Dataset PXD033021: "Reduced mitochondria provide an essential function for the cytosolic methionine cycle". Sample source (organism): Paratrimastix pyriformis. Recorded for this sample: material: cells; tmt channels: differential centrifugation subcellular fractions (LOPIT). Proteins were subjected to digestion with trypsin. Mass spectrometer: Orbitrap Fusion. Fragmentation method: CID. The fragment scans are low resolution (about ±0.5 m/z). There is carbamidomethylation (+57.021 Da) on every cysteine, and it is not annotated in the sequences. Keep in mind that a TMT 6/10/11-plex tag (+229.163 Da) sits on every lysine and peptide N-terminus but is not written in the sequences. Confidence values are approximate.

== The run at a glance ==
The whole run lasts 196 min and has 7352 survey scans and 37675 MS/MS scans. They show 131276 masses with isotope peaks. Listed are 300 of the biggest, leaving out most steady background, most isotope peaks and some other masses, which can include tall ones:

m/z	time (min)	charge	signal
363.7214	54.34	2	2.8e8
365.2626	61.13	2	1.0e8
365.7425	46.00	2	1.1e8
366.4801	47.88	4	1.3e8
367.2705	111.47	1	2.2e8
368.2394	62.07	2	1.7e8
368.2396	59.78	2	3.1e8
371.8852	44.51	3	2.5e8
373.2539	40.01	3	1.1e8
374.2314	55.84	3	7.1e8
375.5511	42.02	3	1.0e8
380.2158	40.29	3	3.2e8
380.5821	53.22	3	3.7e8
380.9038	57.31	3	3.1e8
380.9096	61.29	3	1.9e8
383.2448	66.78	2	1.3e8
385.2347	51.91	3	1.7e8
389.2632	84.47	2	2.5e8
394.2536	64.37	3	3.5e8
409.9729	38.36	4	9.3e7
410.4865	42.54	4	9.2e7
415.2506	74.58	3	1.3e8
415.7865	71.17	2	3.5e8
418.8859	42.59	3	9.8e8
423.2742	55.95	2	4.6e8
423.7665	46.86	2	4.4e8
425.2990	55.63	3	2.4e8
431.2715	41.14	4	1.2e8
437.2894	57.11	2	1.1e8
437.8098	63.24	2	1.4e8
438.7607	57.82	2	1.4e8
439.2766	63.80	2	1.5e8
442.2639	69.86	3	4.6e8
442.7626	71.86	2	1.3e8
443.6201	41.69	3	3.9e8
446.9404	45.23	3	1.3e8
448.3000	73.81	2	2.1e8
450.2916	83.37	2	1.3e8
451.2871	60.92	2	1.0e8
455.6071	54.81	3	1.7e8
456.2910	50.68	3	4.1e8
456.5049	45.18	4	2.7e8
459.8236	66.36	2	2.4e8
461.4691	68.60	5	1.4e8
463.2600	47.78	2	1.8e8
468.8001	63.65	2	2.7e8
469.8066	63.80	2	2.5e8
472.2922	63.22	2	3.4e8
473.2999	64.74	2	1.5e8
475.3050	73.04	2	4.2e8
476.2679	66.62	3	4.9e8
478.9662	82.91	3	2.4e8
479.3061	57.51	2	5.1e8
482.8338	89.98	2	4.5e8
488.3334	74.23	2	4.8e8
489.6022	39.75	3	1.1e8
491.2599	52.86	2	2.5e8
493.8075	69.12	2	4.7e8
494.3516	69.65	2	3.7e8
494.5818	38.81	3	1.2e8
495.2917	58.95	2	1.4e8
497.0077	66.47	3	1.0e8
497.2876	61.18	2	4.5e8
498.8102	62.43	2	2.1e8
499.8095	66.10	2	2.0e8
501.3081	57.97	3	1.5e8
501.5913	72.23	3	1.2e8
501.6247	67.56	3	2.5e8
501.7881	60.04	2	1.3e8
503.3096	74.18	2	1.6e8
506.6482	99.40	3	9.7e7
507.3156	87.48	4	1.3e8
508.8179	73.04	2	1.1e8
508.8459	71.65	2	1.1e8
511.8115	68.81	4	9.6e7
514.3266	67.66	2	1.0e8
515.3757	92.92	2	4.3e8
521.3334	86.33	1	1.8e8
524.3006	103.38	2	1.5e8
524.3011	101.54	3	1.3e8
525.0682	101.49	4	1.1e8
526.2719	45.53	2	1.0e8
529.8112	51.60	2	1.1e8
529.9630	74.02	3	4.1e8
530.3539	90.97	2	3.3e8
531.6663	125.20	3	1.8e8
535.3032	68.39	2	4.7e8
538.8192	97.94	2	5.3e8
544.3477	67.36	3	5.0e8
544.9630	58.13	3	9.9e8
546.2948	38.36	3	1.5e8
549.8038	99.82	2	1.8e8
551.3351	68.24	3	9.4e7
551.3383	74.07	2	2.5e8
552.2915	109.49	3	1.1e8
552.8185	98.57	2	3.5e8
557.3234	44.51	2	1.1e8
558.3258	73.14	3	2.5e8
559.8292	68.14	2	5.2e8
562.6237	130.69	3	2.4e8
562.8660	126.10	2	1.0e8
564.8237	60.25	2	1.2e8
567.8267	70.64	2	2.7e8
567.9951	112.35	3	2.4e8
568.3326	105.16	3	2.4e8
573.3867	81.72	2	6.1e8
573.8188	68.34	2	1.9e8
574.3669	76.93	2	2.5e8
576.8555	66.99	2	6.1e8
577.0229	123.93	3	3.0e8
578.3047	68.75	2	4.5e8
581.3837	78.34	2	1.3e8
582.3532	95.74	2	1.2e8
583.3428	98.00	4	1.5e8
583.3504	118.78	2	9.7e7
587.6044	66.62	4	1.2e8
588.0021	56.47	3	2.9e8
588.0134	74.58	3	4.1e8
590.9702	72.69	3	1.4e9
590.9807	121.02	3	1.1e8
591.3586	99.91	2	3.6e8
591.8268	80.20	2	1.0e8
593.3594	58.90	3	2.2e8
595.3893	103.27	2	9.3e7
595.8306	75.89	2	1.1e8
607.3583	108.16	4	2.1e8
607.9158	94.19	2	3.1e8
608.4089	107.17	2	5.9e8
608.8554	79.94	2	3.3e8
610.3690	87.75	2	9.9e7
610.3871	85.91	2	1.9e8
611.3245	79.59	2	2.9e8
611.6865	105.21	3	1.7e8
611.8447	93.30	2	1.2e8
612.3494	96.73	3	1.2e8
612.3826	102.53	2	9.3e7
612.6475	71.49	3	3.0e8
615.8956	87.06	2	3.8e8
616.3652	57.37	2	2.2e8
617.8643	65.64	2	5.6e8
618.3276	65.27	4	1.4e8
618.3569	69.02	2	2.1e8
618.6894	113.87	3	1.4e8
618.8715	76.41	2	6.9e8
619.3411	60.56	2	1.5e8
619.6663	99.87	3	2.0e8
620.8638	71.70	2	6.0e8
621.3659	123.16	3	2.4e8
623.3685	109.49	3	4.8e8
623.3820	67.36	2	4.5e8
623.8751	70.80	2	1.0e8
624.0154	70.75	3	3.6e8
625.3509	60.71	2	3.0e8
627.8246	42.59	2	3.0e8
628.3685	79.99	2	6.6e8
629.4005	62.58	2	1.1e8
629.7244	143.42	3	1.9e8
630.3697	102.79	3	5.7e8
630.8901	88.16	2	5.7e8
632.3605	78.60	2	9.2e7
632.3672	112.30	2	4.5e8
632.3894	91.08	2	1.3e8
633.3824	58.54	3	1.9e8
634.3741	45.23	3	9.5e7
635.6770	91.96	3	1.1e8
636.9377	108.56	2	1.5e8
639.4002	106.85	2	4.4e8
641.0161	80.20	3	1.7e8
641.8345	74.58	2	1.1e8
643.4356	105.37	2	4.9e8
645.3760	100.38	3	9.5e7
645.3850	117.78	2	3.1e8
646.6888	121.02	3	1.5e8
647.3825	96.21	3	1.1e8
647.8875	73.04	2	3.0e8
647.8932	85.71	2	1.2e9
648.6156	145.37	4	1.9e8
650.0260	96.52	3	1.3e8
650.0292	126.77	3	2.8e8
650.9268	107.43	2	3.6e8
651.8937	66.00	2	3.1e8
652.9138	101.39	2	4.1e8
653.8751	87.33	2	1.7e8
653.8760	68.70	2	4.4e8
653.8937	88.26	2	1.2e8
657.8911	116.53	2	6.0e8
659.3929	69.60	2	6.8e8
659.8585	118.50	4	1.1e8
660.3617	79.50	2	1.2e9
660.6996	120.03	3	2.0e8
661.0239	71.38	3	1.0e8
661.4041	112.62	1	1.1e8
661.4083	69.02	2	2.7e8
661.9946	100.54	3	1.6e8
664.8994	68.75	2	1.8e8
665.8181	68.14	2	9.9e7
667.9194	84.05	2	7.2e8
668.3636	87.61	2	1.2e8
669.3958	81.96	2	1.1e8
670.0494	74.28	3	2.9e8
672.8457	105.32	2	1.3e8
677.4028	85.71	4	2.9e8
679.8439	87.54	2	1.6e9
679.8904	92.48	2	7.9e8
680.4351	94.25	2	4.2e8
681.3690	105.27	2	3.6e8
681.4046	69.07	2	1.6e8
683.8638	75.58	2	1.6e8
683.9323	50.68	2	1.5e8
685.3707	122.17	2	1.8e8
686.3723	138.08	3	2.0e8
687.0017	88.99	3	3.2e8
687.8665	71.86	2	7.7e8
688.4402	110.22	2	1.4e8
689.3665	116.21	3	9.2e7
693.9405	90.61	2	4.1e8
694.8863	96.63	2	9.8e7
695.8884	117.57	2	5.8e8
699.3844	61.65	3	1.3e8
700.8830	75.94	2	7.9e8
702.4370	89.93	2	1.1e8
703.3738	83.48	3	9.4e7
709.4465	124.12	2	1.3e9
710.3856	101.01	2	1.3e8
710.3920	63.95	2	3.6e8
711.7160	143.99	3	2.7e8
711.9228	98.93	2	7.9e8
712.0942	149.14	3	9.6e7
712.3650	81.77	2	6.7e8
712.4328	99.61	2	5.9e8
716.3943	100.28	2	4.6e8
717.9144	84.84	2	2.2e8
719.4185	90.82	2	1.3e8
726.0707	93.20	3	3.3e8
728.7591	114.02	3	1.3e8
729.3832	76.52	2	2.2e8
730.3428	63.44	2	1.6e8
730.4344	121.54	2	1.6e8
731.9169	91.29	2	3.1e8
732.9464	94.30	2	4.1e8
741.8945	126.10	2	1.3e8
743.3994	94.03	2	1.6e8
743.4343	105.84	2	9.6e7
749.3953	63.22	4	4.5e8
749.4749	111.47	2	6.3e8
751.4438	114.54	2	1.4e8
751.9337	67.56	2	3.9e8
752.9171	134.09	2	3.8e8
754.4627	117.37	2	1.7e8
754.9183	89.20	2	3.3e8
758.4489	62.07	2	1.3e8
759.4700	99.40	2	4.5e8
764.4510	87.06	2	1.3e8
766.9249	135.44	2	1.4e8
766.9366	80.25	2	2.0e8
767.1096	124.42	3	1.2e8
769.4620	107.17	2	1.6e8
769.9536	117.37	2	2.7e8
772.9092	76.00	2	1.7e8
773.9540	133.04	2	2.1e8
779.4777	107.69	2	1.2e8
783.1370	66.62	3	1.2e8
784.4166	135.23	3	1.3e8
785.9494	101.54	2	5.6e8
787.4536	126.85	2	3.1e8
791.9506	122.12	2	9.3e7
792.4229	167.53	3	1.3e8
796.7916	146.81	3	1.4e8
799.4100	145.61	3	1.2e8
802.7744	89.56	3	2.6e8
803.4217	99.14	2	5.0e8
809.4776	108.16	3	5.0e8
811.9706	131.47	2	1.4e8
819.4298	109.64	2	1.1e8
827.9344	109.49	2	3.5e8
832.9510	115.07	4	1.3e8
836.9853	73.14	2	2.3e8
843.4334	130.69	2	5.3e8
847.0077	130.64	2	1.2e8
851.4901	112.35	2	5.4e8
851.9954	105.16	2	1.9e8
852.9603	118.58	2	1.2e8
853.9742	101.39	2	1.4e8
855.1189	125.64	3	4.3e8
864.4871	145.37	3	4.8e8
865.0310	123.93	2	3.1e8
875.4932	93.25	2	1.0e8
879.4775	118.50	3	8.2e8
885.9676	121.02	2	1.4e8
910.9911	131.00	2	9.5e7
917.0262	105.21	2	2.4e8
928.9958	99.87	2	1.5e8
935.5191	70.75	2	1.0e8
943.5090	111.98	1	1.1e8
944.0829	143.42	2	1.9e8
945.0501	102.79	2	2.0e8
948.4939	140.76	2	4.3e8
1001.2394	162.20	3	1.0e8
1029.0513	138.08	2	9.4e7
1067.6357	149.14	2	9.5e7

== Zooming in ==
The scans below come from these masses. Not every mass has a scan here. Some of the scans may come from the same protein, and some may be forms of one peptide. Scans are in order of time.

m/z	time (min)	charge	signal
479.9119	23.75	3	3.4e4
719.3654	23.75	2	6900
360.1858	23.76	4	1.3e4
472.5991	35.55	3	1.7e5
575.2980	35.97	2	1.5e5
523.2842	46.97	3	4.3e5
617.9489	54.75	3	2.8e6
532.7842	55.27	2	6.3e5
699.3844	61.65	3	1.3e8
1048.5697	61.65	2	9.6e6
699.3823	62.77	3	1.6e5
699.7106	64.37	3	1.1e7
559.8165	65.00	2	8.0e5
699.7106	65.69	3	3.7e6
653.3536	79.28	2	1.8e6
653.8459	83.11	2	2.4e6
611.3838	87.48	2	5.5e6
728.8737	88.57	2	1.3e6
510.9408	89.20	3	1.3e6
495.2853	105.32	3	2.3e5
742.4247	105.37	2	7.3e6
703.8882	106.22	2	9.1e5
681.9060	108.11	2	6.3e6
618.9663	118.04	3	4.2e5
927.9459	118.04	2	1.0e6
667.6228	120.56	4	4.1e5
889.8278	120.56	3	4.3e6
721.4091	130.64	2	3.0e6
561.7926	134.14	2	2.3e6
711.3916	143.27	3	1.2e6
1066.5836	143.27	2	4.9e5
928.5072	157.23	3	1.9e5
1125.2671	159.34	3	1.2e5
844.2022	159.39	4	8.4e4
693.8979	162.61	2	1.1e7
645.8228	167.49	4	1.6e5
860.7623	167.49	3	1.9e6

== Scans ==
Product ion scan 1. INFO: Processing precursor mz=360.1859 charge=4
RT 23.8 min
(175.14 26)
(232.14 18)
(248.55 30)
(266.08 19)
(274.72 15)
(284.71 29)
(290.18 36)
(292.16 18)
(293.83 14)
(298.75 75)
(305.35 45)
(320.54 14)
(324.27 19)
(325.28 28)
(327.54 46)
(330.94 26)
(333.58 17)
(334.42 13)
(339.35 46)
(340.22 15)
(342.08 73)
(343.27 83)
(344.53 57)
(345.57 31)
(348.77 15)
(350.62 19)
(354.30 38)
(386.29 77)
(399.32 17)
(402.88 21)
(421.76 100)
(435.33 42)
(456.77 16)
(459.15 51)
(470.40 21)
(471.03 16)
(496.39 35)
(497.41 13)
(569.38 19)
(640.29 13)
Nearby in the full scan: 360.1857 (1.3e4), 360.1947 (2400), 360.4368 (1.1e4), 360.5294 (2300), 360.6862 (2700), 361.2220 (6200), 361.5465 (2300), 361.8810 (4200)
Best hit: TQHAMAAHEGR - probable, 95%
Source protein: Guanine exchange factor for Rac 30 (PAPYR_3064, A0ABQ8UPQ0)
Identified fragments: 175.14 (y1+); 232.14 (y2+); 569.38 (y5+); 640.29 (y6+); 320.54 (y6++); 386.29 (y7++); 421.76 (y8++); 459.15 (b2+); 298.75 (b3++); 435.33 (b6++); 471.03 (b7++)

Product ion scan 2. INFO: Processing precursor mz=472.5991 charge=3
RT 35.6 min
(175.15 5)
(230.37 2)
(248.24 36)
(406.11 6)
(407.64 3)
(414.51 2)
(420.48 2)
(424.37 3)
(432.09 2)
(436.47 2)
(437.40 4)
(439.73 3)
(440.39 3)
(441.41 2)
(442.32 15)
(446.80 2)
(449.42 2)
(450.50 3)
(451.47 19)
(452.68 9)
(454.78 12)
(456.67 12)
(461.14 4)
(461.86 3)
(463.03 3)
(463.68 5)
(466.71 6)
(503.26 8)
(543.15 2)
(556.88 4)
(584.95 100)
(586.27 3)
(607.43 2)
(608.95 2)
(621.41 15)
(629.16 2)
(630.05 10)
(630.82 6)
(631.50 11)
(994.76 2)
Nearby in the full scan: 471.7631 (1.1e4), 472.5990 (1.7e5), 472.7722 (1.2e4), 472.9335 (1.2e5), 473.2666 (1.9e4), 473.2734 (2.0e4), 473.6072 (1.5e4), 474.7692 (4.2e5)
Best hit: no confident match

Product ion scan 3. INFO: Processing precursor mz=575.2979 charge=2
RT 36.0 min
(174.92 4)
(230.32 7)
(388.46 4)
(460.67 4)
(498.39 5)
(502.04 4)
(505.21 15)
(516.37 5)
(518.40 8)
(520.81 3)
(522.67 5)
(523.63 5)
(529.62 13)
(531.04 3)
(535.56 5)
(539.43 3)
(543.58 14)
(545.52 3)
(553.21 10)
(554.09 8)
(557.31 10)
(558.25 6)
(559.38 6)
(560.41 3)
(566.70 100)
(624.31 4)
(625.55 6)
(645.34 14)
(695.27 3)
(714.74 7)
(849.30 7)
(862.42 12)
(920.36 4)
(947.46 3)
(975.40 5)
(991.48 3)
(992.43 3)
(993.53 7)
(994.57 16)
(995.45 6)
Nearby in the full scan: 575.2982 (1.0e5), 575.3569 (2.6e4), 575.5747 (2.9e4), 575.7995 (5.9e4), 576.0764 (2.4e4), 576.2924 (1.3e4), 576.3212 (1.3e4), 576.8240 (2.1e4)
Best hit: ASQECGIR - secure, 99%
Source protein: Glycine C-acetyltransferase (PAPYR_2308, A0ABQ8UQ35)
Identified fragments: 174.92 (y1+); 505.21 (y4+); 849.30 (y7+); 516.37 (b3+); 645.34 (b4+); 862.42 (b6+); 975.40 (b7+); 498.39 (b3-H2O+); 947.46 (a7+); 566.70 (parent-H2O++)

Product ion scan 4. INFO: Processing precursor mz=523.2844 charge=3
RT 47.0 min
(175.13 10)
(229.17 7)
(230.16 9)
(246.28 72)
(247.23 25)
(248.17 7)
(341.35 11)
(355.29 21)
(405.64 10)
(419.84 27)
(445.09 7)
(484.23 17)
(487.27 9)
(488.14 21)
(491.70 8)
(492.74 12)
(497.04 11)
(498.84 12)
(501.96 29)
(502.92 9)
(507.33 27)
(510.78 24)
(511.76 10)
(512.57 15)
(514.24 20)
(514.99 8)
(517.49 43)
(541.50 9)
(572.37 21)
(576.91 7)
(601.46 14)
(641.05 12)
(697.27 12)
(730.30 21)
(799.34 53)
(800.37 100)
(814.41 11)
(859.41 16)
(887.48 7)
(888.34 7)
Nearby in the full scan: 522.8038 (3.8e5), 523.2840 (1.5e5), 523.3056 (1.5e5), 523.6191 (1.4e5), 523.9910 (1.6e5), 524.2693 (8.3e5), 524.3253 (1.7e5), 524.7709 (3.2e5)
Best hit: LAGTHEENAQLR - probable, 95%
Source protein: Methyltransferase type 11 domain-containing protein (PAPYR_2306, A0ABQ8URX0)
Identified fragments: 175.13 (y1+); 487.27 (y4+); 601.46 (y5+); 730.30 (y6+); 859.41 (y7+); 498.84 (y8++); 572.37 (b4+); 355.29 (b5++); 419.84 (b6++); 484.23 (b7++); 541.50 (b8++); 576.91 (b9++); 641.05 (b10++); 697.27 (b11++); 517.49 (parent-H2O+++)

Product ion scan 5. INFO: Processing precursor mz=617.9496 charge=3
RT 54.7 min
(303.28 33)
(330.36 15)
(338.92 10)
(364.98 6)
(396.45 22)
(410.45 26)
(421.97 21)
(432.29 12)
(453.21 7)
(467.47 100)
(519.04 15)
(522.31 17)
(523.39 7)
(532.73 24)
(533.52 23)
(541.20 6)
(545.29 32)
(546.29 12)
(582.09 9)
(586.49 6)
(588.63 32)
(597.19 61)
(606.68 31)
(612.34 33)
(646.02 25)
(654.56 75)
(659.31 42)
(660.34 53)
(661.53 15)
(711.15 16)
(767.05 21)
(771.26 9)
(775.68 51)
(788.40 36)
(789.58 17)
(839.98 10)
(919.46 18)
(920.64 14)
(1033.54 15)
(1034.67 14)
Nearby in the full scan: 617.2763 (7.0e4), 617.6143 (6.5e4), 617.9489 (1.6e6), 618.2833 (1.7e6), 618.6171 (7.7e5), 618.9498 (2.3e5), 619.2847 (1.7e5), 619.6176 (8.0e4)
Best hit: YEHCNMQDLEQR - secure, 99%
Source protein: Glycine C-acetyltransferase (PAPYR_2308, A0ABQ8UQ35)
Identified fragments: 303.28 (y2+); 432.29 (y3+); 545.29 (y4+); 660.34 (y5+); 788.40 (y6+); 919.46 (y7+); 1033.54 (y8+); 522.31 (b2+); 659.31 (b3+); 330.36 (b3++); 410.45 (b4++); 467.47 (b5++); 532.73 (b6++); 654.56 (b8++); 711.15 (b9++); 775.68 (b10++); 597.19 (y9++ or b7++); 612.34 (parent-H2O+++); 523.39 (b2+ M+1); 546.29 (y4+ M+1); 661.53 (y5+ M+1); 789.58 (y6+ M+1)

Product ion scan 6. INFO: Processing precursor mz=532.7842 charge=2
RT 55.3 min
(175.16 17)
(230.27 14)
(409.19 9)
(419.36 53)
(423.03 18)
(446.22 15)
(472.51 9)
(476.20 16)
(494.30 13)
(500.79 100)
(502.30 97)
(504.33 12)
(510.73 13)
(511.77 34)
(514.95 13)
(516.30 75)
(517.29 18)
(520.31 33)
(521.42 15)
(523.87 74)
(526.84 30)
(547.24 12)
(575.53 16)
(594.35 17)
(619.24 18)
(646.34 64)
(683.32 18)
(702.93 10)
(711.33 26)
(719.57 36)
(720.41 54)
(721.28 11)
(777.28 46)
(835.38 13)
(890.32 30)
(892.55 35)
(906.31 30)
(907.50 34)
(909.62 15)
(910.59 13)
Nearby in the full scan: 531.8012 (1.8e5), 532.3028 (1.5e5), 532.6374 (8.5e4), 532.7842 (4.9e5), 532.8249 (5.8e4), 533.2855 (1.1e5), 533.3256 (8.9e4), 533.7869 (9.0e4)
Best hit: SEAEMLR - probable, 90%
Source protein: Guanine exchange factor for Rac 30 (PAPYR_3064, A0ABQ8UPQ0)
Identified fragments: 175.16 (y1+); 419.36 (y3+); 619.24 (y5+); 446.22 (b2+); 646.34 (b4+); 777.28 (b5+); 890.32 (b6+); 523.87 (parent-H2O++)

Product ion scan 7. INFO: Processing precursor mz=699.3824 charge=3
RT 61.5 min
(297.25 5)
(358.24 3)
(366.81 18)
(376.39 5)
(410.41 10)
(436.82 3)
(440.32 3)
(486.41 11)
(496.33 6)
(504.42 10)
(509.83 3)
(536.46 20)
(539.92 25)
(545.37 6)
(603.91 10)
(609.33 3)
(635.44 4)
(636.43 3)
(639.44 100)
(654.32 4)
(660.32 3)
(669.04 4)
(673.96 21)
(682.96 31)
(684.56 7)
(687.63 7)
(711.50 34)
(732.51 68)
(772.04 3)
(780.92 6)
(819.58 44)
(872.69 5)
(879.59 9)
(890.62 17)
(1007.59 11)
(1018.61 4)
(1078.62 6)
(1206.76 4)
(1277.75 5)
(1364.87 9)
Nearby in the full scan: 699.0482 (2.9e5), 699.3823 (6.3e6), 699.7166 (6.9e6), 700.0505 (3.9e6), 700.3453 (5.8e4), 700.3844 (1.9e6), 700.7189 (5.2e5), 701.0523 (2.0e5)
Best hit: QQPQPAQAQASPVCK - secure, 99%
Source protein: Beta-alanine synthase (PAPYR_7641, A0ABQ8UCJ0)
Identified fragments: 376.39 (y1+); 536.46 (y2+); 635.44 (y3+); 732.51 (y4+); 366.81 (y4++); 819.58 (y5+); 410.41 (y5++); 890.62 (y6+); 1018.61 (y7+); 509.83 (y7++); 545.37 (y8++); 609.33 (y9++); 358.24 (b1+); 486.41 (b2+); 711.50 (b4+); 879.59 (b6+); 440.32 (b6++); 1007.59 (b7+); 504.42 (b7++); 1078.62 (b8+); 539.92 (b8++); 1206.76 (b9+); 603.91 (b9++); 1277.75 (b10+); 639.44 (b10++); 1364.87 (b11+); 682.96 (b11++); 780.92 (b13++); 872.69 (y6-H2O+); 684.56 (y11-H2O++); 673.96 (b11-H2O++); 772.04 (b13-H2O++)

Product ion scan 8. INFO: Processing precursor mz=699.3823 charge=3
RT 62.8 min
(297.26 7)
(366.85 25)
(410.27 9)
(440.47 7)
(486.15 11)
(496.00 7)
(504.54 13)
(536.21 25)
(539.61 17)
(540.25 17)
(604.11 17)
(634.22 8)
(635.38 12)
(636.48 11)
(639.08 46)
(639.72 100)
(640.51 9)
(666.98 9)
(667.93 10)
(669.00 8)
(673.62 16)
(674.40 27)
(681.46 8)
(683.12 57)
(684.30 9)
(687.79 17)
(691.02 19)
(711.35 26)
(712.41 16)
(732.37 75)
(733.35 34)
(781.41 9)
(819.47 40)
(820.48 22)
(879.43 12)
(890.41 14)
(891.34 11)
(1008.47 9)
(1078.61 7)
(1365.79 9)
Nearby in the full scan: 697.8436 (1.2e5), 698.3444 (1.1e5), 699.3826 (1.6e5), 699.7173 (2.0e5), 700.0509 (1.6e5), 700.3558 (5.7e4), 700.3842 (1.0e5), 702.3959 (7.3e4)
Same precursor as scan 7. The peaks in common include scan 7's b13++, y2+, y3+, y4+, y4++, y5+, y5++ and y6+.
Best hit: QQPQPAQAQASPVCK - secure, 99%
Source protein: Beta-alanine synthase (PAPYR_7641, A0ABQ8UCJ0)
Identified fragments: 536.21 (y2+); 635.38 (y3+); 732.37 (y4+); 366.85 (y4++); 819.47 (y5+); 410.27 (y5++); 890.41 (y6+); 486.15 (b2+); 711.35 (b4+); 879.43 (b6+); 440.47 (b6++); 504.54 (b7++); 1078.61 (b8+); 540.25 (b8++); 604.11 (b9++); 639.72 (b10++); 683.12 (b11++); 781.41 (b13++); 496.00 (b7-NH3++); 712.41 (b4+ M+1); 733.35 (y4+ M+1); 820.48 (y5+ M+1)

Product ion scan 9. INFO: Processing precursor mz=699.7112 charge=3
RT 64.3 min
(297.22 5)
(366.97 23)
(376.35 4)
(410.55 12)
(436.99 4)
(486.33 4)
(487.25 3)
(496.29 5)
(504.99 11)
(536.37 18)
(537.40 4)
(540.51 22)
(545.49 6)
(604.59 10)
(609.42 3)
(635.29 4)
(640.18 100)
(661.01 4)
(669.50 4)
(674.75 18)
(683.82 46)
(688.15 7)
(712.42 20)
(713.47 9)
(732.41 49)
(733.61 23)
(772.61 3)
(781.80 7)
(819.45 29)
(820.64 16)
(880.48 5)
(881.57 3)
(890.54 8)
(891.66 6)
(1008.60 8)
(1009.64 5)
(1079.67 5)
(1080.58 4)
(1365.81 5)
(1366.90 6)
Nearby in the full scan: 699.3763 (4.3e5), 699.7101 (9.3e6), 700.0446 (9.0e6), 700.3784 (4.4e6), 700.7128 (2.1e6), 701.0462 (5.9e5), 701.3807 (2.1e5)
Relative to scan 7, this peptide measures about 0.99 Da heavier. Shared peaks include that scan's y3+, y4+, y4++, y5+, y5++, y6+, y8++ and y9++.
Best hit: Q(+0.98)QPQPAQAQASPVCK - uncertain, 55%; alternatively QQ(+0.98)PQPAQAQASPVCK - outside chance, 25%; alternatively QQPQ(+0.98)PAQAQASPVCK - outside chance, 20%
Positional isomers that this scan does not fully resolve.
Source protein: Beta-alanine synthase (PAPYR_7641, A0ABQ8UCJ0)
Identified fragments for the first candidate: 376.35 (y1+); 536.37 (y2+); 635.29 (y3+); 732.41 (y4+); 366.97 (y4++); 819.45 (y5+); 410.55 (y5++); 890.54 (y6+); 545.49 (y8++); 609.42 (y9++); 712.42 (b4+); 880.48 (b6+); 1008.60 (b7+); 504.99 (b7++); 1079.67 (b8+); 540.51 (b8++); 604.59 (b9++); 640.18 (b10++); 1365.81 (b11+); 683.82 (b11++); 772.61 (b13-H2O++); 674.75 (b11-H2O++ or b11-NH3++); 537.40 (y2+ M+1); 713.47 (b4+ M+1); 733.61 (y4+ M+1); 820.64 (y5+ M+1); 881.57 (b6+ M+1); 1009.64 (b7+ M+1); 1080.58 (b8+ M+1)

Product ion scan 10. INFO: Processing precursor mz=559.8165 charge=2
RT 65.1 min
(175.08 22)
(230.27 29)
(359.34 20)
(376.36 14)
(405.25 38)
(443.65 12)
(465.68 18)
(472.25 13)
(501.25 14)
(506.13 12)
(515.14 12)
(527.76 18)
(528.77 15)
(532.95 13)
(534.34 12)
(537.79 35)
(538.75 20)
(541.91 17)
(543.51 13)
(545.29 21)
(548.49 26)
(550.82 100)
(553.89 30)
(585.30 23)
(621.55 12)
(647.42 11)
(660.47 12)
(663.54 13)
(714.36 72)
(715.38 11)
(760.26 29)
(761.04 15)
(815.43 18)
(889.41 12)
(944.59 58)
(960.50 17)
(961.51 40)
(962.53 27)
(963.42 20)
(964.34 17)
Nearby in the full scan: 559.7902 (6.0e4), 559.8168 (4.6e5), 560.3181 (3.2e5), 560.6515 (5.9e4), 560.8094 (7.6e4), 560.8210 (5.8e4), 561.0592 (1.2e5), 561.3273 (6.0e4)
Best hit: EILETER - secure, 99%
Source protein: Guanine exchange factor for Rac 30 (PAPYR_3064, A0ABQ8UPQ0)
Identified fragments: 175.08 (y1+); 405.25 (y3+); 534.34 (y4+); 647.42 (y5+); 760.26 (y6+); 359.34 (b1+); 472.25 (b2+); 585.30 (b3+); 714.36 (b4+); 815.43 (b5+); 944.59 (b6+); 550.82 (parent-H2O++); 715.38 (b4+ M+1)

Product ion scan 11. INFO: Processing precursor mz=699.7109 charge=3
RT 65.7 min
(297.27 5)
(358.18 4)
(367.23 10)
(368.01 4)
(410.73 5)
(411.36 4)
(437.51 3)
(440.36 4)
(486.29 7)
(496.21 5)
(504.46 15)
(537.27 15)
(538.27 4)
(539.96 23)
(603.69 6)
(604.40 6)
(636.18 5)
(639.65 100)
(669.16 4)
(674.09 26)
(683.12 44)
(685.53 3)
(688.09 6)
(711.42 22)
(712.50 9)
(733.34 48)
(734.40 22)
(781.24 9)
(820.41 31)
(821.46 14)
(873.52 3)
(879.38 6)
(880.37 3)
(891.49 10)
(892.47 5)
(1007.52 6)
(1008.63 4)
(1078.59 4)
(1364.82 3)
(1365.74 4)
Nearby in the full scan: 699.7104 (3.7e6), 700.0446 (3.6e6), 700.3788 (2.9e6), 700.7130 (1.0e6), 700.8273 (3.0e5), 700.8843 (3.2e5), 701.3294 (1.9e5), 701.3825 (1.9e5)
Best hit: none found

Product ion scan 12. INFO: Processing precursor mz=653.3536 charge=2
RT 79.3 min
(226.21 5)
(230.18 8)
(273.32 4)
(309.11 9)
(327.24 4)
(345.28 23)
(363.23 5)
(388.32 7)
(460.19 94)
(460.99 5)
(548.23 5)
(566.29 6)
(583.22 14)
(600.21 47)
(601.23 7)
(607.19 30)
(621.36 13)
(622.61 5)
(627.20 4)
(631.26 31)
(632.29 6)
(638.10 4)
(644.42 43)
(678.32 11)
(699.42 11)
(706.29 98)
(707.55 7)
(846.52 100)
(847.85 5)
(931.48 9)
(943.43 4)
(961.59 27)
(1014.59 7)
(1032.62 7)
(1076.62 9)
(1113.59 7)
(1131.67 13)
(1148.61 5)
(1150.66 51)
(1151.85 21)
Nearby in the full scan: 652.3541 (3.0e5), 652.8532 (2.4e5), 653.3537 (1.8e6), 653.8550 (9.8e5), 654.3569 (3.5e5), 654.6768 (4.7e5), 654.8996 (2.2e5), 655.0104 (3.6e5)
Best hit: DDFVPQTVR - secure, 99%
Source protein: Beta-alanine synthase (PAPYR_7641, A0ABQ8UCJ0)
Identified fragments: 600.21 (y5+); 699.42 (y6+); 846.52 (y7+); 961.59 (y8+); 345.28 (b1+); 460.19 (b2+); 607.19 (b3+); 706.29 (b4+); 931.48 (b6+); 1032.62 (b7+); 1131.67 (b8+); 583.22 (y5-NH3+); 943.43 (y8-H2O+); 1014.59 (b7-H2O+); 1113.59 (b8-H2O+); 678.32 (a4+); 644.42 (parent-H2O++); 601.23 (y5+ M+1)

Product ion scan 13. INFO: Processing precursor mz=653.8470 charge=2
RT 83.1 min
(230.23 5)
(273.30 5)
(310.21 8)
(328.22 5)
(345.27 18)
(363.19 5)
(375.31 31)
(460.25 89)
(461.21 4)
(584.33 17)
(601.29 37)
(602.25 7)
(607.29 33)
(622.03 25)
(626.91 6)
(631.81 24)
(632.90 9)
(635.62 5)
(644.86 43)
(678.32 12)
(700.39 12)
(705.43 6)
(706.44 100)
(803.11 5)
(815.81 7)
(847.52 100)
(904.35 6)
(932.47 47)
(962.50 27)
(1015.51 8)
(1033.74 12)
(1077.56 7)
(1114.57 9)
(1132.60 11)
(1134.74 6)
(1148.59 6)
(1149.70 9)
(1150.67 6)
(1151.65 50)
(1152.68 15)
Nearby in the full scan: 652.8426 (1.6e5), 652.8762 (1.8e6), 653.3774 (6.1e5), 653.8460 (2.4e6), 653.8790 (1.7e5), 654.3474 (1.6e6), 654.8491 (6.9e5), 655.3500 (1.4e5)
Relative to scan 12, the neutral mass is about 0.99 Da heavier. Recurring here: that scan's b1+, b2+, b3+ and b4+.
Best hit: DDFVPQ(+0.98)TVR - secure, 98%
Source protein: Beta-alanine synthase (PAPYR_7641, A0ABQ8UCJ0)
Identified fragments: 375.31 (y3+); 601.29 (y5+); 700.39 (y6+); 847.52 (y7+); 962.50 (y8+); 345.27 (b1+); 460.25 (b2+); 607.29 (b3+); 706.44 (b4+); 932.47 (b6+); 1132.60 (b8+); 584.33 (y5-NH3+); 1015.51 (b7-H2O+); 1114.57 (b8-H2O+); 678.32 (a4+); 644.86 (parent-H2O++); 461.21 (b2+ M+1); 602.25 (y5+ M+1)

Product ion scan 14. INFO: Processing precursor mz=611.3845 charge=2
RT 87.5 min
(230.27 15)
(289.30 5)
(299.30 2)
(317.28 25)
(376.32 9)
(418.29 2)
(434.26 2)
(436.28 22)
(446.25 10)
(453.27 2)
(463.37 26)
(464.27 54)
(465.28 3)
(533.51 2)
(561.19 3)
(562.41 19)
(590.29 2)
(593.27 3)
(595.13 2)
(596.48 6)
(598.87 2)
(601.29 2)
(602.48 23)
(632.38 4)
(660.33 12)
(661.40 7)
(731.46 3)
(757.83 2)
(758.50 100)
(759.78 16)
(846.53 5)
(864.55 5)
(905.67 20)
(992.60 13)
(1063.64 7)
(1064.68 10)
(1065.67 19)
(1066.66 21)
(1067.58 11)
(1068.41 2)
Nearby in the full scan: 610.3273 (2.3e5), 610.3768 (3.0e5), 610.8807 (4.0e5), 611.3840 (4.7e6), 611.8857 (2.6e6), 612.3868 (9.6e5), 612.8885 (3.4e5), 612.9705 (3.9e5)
Best hit: SFPVVSK - secure, 99%
Source protein: Glycine C-acetyltransferase (PAPYR_2308, A0ABQ8UQ35)
Identified fragments: 376.32 (y1+); 463.37 (y2+); 562.41 (y3+); 758.50 (y5+); 905.67 (y6+); 453.27 (y6++); 317.28 (b1+); 464.27 (b2+); 660.33 (b4+); 846.53 (b6+); 446.25 (b2-H2O+); 289.30 (a1+); 436.28 (a2+); 632.38 (a4+); 731.46 (a5+); 602.48 (parent-H2O++); 465.28 (b2+ M+1)

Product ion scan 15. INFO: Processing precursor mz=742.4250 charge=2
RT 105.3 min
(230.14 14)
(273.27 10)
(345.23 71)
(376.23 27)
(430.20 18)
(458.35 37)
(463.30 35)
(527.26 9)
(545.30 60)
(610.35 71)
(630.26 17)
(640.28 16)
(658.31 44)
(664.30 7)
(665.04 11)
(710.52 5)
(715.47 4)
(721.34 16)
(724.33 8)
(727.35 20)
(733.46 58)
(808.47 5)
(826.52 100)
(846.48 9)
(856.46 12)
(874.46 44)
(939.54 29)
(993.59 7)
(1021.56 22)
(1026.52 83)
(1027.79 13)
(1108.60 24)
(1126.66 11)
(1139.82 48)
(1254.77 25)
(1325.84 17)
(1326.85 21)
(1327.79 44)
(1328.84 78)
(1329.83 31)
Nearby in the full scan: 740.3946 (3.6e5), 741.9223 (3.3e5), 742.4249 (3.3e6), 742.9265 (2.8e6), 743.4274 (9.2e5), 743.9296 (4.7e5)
Best hit: DISISEFSK - secure, 99%
Source protein: Ran-binding protein 17 (PAPYR_3866, A0ABQ8UNV5)
Identified fragments: 376.23 (y1+); 463.30 (y2+); 610.35 (y3+); 826.52 (y5+); 939.54 (y6+); 1026.52 (y7+); 1139.82 (y8+); 345.23 (b1+); 458.35 (b2+); 545.30 (b3+); 658.31 (b4+); 874.46 (b6+); 1021.56 (b7+); 1108.60 (b8+); 721.34 (y4-H2O+); 808.47 (y5-H2O+); 527.26 (b3-H2O+); 640.28 (b4-H2O+); 727.35 (b5-H2O+); 856.46 (b6-H2O+); 430.20 (a2+); 846.48 (a6+); 993.59 (a7+); 733.46 (parent-H2O++)

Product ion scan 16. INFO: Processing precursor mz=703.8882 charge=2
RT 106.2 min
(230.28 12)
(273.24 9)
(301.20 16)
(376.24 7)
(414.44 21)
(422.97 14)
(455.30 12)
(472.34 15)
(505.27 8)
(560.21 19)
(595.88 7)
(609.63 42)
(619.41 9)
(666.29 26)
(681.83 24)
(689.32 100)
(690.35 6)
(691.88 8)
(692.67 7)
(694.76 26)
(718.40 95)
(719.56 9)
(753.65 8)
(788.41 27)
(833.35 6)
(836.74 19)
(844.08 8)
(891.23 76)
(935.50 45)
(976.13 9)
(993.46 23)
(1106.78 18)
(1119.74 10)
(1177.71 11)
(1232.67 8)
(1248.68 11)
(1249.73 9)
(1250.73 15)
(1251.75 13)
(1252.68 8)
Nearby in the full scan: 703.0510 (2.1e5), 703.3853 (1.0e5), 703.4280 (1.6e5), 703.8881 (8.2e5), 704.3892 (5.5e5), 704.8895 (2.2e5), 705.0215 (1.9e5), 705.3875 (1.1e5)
Best hit: AICDVFPTVR - secure, 99%
Source protein: VWFA domain-containing protein (PAPYR_1352, A0ABQ8UXQ8)
Identified fragments: 472.34 (y4+); 619.41 (y5+); 718.40 (y6+); 833.35 (y7+); 993.46 (y8+); 301.20 (b1+); 414.44 (b2+); 689.32 (b4+); 788.41 (b5+); 935.50 (b6+); 1232.67 (b9+); 455.30 (y4-NH3+); 273.24 (a1+); 694.76 (parent-H2O++); 690.35 (b4+ M+1); 719.56 (y6+ M+1)

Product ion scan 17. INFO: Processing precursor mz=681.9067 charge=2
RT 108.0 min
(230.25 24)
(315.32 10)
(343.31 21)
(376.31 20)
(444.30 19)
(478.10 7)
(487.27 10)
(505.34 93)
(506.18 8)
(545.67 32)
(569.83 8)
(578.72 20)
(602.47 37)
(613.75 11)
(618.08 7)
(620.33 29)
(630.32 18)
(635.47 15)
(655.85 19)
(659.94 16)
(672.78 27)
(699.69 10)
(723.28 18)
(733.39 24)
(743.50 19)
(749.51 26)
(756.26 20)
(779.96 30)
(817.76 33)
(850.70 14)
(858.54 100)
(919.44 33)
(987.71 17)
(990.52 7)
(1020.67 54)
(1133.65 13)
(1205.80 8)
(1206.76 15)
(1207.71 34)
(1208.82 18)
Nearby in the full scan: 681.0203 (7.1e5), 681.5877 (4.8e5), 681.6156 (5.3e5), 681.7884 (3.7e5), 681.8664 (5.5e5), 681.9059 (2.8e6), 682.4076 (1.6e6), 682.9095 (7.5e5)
Best hit: LTWIDEK - secure, 99%
Source protein: Ran-binding protein 17 (PAPYR_3866, A0ABQ8UNV5)
Identified fragments: 376.31 (y1+); 505.34 (y2+); 620.33 (y3+); 733.39 (y4+); 919.44 (y5+); 1020.67 (y6+); 343.31 (b1+); 444.30 (b2+); 630.32 (b3+); 743.50 (b4+); 858.54 (b5+); 987.71 (b6+); 487.27 (y2-H2O+); 315.32 (a1+); 602.47 (a3+); 672.78 (parent-H2O++); 506.18 (y2+ M+1)

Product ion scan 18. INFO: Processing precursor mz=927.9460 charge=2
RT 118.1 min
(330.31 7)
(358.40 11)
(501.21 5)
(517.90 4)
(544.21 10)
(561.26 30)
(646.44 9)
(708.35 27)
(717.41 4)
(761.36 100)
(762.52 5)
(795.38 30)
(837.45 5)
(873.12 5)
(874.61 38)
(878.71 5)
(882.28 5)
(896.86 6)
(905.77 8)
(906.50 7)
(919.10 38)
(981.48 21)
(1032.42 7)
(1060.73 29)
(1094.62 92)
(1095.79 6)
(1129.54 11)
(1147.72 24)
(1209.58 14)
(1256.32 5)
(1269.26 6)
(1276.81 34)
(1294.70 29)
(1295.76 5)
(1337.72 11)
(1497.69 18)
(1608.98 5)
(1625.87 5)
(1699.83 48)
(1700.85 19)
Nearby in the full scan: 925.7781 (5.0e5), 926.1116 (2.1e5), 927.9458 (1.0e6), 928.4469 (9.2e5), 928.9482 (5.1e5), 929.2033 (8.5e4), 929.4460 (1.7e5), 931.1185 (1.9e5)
Best hit: QCQDIWSFPMTGR - secure, 99%
Source protein: Beta-alanine synthase (PAPYR_7641, A0ABQ8UCJ0)
Identified fragments: 561.26 (y5+); 708.35 (y6+); 795.38 (y7+); 981.48 (y8+); 1094.62 (y9+); 1209.58 (y10+); 1337.72 (y11+); 1497.69 (y12+); 358.40 (b1+); 646.44 (b3+); 761.36 (b4+); 874.61 (b5+); 1060.73 (b6+); 1147.72 (b7+); 1294.70 (b8+); 544.21 (y5-NH3+); 501.21 (b2-NH3+); 1129.54 (b7-H2O+); 1276.81 (b8-H2O+); 330.31 (a1+); 919.10 (parent-H2O++); 762.52 (b4+ M+1); 1095.79 (y9+ M+1); 1295.76 (b8+ M+1)

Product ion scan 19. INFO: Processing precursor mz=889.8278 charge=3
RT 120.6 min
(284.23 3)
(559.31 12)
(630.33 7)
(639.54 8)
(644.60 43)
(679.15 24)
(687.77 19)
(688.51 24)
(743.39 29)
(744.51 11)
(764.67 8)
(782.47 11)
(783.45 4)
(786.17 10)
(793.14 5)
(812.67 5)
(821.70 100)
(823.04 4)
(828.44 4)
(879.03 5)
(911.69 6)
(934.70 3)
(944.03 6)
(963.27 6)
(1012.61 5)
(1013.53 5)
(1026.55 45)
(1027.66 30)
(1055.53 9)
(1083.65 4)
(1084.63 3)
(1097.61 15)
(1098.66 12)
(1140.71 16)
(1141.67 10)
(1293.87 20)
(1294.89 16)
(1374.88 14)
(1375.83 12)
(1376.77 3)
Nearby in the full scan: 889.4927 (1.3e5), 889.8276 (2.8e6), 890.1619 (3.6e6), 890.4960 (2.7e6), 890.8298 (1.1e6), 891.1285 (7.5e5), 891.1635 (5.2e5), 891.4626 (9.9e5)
Best hit: TLDALPADAPVPHGATEPLVNLAR - secure, 99%
Source protein: ADP-ribosylation/crystallin J1 (PAPYR_6986, A0ABQ8UE06)
Identified fragments: 782.47 (y7+); 1012.61 (y9+); 1083.65 (y10+); 1140.71 (y11+); 639.54 (y12++); 1374.88 (y13+); 687.77 (y13++); 786.17 (y15++); 821.70 (y16++); 963.27 (y19++); 1055.53 (y21++); 559.31 (b3+); 630.33 (b4+); 743.39 (b5+); 1026.55 (b8+); 1097.61 (b9+); 1293.87 (b11+); 764.67 (b13++); 793.14 (b14++); 828.44 (b15++); 679.15 (y13-H2O++); 934.70 (b17-H2O++); 744.51 (b5+ M+1); 783.45 (y7+ M+1); 1027.66 (b8+ M+1); 1084.63 (y10+ M+1); 1098.66 (b9+ M+1); 1141.67 (y11+ M+1); 1294.89 (b11+ M+1); 1375.83 (y13+ M+1)

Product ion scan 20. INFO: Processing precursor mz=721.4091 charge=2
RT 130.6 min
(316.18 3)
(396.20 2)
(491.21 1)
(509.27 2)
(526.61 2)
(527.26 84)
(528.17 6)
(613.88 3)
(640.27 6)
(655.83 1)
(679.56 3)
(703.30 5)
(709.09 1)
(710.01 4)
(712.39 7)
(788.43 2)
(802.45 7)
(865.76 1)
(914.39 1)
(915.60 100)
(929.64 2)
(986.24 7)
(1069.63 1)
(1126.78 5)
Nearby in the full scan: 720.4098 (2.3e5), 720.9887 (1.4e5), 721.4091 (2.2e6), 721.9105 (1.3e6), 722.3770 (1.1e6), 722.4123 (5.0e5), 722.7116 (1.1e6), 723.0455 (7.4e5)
Best hit: IASSDVLPGGPSI - probable, 90%
Source protein: Vesicle transport protein (PAPYR_432, A0ABQ8UVP5)
Identified fragments: 316.18 (y3+); 527.26 (y6+); 640.27 (y7+); 703.30 (b5+); 802.45 (b6+); 915.60 (b7+); 1069.63 (b9+); 1126.78 (b10+); 509.27 (y6-H2O+); 712.39 (parent-H2O++); 528.17 (y6+ M+1)

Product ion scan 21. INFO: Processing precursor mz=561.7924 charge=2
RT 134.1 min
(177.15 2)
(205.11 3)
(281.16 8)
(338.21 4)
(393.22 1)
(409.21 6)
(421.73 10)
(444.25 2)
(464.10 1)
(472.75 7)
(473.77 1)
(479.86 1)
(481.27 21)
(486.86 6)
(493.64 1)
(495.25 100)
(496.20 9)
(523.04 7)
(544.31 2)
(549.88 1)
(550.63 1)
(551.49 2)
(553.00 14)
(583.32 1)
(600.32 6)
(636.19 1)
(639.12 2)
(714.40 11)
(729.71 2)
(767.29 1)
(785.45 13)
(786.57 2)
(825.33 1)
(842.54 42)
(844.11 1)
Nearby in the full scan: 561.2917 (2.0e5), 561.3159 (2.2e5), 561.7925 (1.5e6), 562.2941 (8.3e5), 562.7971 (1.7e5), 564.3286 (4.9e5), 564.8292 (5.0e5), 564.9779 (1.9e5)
Best hit: AWLNAGFD - secure, 99%
Source protein: Uncharacterized protein (PAPYR_10092, A0ABQ8U6P2)
Identified fragments: 281.16 (y2+); 338.21 (y3+); 409.21 (y4+); 523.04 (y5+); 600.32 (b3+); 714.40 (b4+); 785.45 (b5+); 842.54 (b6+); 553.00 (parent-H2O++); 786.57 (b5+ M+1)

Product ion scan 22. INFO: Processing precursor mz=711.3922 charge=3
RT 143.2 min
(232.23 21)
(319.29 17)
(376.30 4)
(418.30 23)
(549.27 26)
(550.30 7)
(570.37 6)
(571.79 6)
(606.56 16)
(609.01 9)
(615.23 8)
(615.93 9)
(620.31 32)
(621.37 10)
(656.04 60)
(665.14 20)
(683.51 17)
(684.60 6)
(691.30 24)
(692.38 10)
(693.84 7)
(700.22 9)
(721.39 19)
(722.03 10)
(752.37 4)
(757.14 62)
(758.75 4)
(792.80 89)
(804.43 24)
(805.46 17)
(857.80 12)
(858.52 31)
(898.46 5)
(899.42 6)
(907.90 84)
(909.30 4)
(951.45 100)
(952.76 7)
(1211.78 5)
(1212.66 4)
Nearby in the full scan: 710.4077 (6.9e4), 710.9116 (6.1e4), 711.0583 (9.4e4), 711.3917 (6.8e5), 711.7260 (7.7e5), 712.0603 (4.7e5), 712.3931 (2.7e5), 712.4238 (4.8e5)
Best hit: QVLLSQEDSVLAAMVSGR - secure, 99%
Source protein: K+ channel tetramerization subfamily protein (PAPYR_6096, A0ABQ8ULB0)
Identified fragments: 232.23 (y2+); 319.29 (y3+); 418.30 (y4+); 549.27 (y5+); 620.31 (y6+); 691.30 (y7+); 804.43 (y8+); 570.37 (b3+); 683.51 (b4+); 571.79 (b8++); 615.23 (b9++); 665.14 (b10++); 721.39 (b11++); 757.14 (b12++); 792.80 (b13++); 857.80 (b14++); 907.90 (b15++); 951.45 (b16++); 609.01 (y12-H2O++); 1211.78 (b9-H2O+); 606.56 (b9-H2O++); 656.04 (b10-H2O++); 550.30 (y5+ M+1); 621.37 (y6+ M+1); 684.60 (b4+ M+1); 692.38 (y7+ M+1)

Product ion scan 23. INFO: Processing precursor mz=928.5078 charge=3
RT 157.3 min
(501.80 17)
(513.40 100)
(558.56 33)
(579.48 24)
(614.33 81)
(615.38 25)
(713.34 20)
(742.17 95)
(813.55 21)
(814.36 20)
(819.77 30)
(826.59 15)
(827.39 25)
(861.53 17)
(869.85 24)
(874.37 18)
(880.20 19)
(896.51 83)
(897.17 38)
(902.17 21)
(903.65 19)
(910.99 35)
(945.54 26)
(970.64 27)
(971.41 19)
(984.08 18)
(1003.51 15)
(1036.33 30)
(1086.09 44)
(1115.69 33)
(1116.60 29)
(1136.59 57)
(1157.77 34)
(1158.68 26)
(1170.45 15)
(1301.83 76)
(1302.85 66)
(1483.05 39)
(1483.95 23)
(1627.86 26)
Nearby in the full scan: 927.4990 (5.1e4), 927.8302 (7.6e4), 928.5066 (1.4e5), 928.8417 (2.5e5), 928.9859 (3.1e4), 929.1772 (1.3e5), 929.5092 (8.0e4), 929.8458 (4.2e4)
Best hit: ETLETAAGLGEPDLPSFLVTPIQR - probable, 90%
Source protein: Guanine exchange factor for Rac 30 (PAPYR_3064, A0ABQ8UPQ0)
Identified fragments: 513.40 (y4+); 614.33 (y5+); 826.59 (y7+); 1157.77 (y10+); 579.48 (y10++); 1483.05 (y13+); 742.17 (y13++); 945.54 (b7+); 501.80 (b8++); 1115.69 (b9+); 558.56 (b9++); 1301.83 (b11+); 1036.33 (b18++); 1136.59 (b20++); 897.17 (b16-H2O++); 970.64 (b17-H2O++); 615.38 (y5+ M+1); 1116.60 (b9+ M+1); 1158.68 (y10+ M+1); 1302.85 (b11+ M+1); 1483.95 (y13+ M+1)

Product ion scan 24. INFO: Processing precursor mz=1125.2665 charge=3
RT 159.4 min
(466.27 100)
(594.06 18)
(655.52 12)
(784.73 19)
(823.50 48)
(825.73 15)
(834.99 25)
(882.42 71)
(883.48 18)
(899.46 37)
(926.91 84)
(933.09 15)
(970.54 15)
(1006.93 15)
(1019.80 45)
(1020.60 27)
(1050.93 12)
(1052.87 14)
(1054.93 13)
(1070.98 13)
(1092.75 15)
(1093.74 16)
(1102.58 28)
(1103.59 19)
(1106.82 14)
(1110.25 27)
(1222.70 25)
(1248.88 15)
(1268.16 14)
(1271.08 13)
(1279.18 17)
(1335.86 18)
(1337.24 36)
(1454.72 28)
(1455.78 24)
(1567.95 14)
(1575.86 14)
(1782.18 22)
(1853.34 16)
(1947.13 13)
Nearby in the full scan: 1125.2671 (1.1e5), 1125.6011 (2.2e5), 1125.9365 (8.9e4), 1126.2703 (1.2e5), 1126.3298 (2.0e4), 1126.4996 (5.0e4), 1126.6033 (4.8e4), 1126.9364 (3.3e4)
Best hit: EALQDLPLLDTETLAWSQPTVTGAQPPPR - probable, 90%
Source protein: Guanine exchange factor for Rac 30 (PAPYR_3064, A0ABQ8UPQ0)
Identified fragments: 466.27 (y4+); 823.50 (y8+); 1248.88 (y12+); 1335.86 (y13+); 899.46 (b6+); 1222.70 (b9+); 1567.95 (b12+); 834.99 (b13++); 1782.18 (b14+); 926.91 (b15++); 1454.72 (b25++); 1102.58 (y11-H2O+); 1575.86 (y15-NH3+); 1092.75 (b8-NH3+); 882.42 (b14-H2O++ or b6-NH3+); 1103.59 (y11-H2O+ M+1)

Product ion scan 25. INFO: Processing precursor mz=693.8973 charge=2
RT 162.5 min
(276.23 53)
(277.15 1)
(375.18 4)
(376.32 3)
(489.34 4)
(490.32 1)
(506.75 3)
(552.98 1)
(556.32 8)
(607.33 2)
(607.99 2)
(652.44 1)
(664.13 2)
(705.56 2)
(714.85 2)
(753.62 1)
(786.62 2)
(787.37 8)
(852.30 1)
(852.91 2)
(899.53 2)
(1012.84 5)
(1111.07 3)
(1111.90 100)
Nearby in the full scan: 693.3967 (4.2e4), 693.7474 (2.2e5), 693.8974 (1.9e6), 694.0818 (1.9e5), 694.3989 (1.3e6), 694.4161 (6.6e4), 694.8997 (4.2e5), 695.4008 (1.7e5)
Best hit: ALSLGLDIVPC - favoured, 70%
Source protein: Triosephosphate isomerase (TPI, A0SNX0), if the peptide is right
Identified fragments: 276.23 (y2+); 375.18 (y3+); 899.53 (b7+); 1012.84 (b8+); 1111.90 (b9+)

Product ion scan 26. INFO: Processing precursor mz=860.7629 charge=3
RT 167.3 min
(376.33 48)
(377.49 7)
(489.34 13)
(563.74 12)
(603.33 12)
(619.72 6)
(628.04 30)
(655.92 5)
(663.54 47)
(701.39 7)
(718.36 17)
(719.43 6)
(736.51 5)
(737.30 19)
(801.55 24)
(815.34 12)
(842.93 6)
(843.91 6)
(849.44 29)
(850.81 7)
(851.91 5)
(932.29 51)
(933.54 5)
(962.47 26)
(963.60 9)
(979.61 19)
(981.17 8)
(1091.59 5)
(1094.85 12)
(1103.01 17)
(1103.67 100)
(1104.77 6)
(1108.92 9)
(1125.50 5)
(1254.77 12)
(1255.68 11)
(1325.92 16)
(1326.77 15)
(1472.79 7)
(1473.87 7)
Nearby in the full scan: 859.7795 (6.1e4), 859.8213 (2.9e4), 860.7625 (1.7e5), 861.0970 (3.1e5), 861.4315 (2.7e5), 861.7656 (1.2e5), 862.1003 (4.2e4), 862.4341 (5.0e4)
Best hit: TAYSYFYEAFENFDNLK - secure, 99%
Source protein: 26S proteasome non-ATPase regulatory subunit 11 (PAPYR_1388, A0ABQ8UUI3)
Identified fragments: 376.33 (y1+); 489.34 (y2+); 603.33 (y3+); 718.36 (y4+); 979.61 (y6+); 815.34 (b5+); 962.47 (b6+); 1254.77 (b8+); 628.04 (b8++); 663.54 (b9++); 1472.79 (b10+); 737.30 (b10++); 932.29 (b13++); 1103.01 (b16++); 701.39 (y4-NH3+); 1091.59 (y7-NH3+); 849.44 (b12-H2O++); 377.49 (y1+ M+1); 963.60 (b6+ M+1); 1473.87 (b10+ M+1)

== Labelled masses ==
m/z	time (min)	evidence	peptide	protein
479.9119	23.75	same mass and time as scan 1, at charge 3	TQHAMAAHEGR	Guanine exchange factor for Rac 30 (A0ABQ8UPQ0)
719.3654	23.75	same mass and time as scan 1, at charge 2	TQHAMAAHEGR	Guanine exchange factor for Rac 30 (A0ABQ8UPQ0)
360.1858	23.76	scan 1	TQHAMAAHEGR	Guanine exchange factor for Rac 30 (A0ABQ8UPQ0)
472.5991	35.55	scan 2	unassigned	-
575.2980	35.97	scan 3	ASQECGIR	Glycine C-acetyltransferase (A0ABQ8UQ35)
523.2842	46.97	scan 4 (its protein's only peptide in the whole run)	LAGTHEENAQLR	Methyltransferase type 11 domain-containing protein (A0ABQ8URX0) (rests on one peptide)
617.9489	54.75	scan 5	YEHCNMQDLEQR	Glycine C-acetyltransferase (A0ABQ8UQ35)
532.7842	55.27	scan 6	SEAEMLR	Guanine exchange factor for Rac 30 (A0ABQ8UPQ0)
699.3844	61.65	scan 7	QQPQPAQAQASPVCK	Beta-alanine synthase (A0ABQ8UCJ0)
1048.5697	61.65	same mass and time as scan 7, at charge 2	QQPQPAQAQASPVCK	Beta-alanine synthase (A0ABQ8UCJ0)
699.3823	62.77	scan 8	QQPQPAQAQASPVCK	Beta-alanine synthase (A0ABQ8UCJ0)
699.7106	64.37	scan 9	Q(+0.98)QPQPAQAQASPVCK (site uncertain)	Beta-alanine synthase (A0ABQ8UCJ0)
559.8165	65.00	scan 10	EILETER	Guanine exchange factor for Rac 30 (A0ABQ8UPQ0)
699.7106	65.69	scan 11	unassigned	-
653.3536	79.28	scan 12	DDFVPQTVR	Beta-alanine synthase (A0ABQ8UCJ0)
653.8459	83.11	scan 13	DDFVPQ(+0.98)TVR	Beta-alanine synthase (A0ABQ8UCJ0)
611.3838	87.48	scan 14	SFPVVSK	Glycine C-acetyltransferase (A0ABQ8UQ35)
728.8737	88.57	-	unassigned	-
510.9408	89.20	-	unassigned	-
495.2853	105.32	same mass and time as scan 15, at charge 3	DISISEFSK	Ran-binding protein 17 (A0ABQ8UNV5)
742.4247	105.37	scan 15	DISISEFSK	Ran-binding protein 17 (A0ABQ8UNV5)
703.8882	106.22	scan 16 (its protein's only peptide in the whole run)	AICDVFPTVR	VWFA domain-containing protein (A0ABQ8UXQ8) (rests on one peptide)
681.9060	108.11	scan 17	LTWIDEK	Ran-binding protein 17 (A0ABQ8UNV5)
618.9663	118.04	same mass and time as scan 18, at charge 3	QCQDIWSFPMTGR	Beta-alanine synthase (A0ABQ8UCJ0)
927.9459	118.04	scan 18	QCQDIWSFPMTGR	Beta-alanine synthase (A0ABQ8UCJ0)
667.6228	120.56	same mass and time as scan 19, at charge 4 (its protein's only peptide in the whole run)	TLDALPADAPVPHGATEPLVNLAR	ADP-ribosylation/crystallin J1 (A0ABQ8UE06) (rests on one peptide)
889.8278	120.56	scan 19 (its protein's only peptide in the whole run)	TLDALPADAPVPHGATEPLVNLAR	ADP-ribosylation/crystallin J1 (A0ABQ8UE06) (rests on one peptide)
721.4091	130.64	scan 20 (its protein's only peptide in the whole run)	IASSDVLPGGPSI	Vesicle transport protein (A0ABQ8UVP5) (rests on one peptide)
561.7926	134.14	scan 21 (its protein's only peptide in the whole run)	AWLNAGFD	Uncharacterized protein (A0ABQ8U6P2) (rests on one peptide)
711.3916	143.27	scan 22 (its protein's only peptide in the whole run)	QVLLSQEDSVLAAMVSGR	K+ channel tetramerization subfamily protein (A0ABQ8ULB0) (rests on one peptide)
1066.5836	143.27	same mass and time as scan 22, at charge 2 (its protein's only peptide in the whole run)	QVLLSQEDSVLAAMVSGR	K+ channel tetramerization subfamily protein (A0ABQ8ULB0) (rests on one peptide)
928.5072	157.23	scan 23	ETLETAAGLGEPDLPSFLVTPIQR	Guanine exchange factor for Rac 30 (A0ABQ8UPQ0)
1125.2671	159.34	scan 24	EALQDLPLLDTETLAWSQPTVTGAQPPPR	Guanine exchange factor for Rac 30 (A0ABQ8UPQ0)
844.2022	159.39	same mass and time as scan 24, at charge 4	EALQDLPLLDTETLAWSQPTVTGAQPPPR	Guanine exchange factor for Rac 30 (A0ABQ8UPQ0)
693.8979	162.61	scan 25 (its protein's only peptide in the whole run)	ALSLGLDIVPC (uncertain)	TPI, if the peptide is right (rests on one peptide)
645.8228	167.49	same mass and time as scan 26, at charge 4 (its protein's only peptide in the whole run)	TAYSYFYEAFENFDNLK	26S proteasome non-ATPase regulatory subunit 11 (A0ABQ8UUI3) (rests on one peptide)
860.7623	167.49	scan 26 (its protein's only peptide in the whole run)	TAYSYFYEAFENFDNLK	26S proteasome non-ATPase regulatory subunit 11 (A0ABQ8UUI3) (rests on one peptide)

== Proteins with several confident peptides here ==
- Scans 1, 6, 10, 23 and 24: 5 peptides of Guanine exchange factor for Rac 30 (PAPYR_3064, A0ABQ8UPQ0). These scans cover residues 261-267, 370-393, 704-714, 875-903 and 1200-1206 of its 1560 residues.
- Scans 3, 5 and 14: 3 peptides of Glycine C-acetyltransferase (PAPYR_2308, A0ABQ8UQ35). These scans cover residues 153-164, 167-174 and 354-360 of its 400 residues.
- Scans 7, 8, 9, 12, 13 and 18: 3 peptides of Beta-alanine synthase (PAPYR_7641, A0ABQ8UCJ0). These scans cover residues 352-364, 378-386 and 396-410 of its 410 residues.
- Scans 15 and 17: 2 peptides of Ran-binding protein 17 (PAPYR_3866, A0ABQ8UNV5). These scans cover residues 121-127 and 130-138 of its 521 residues.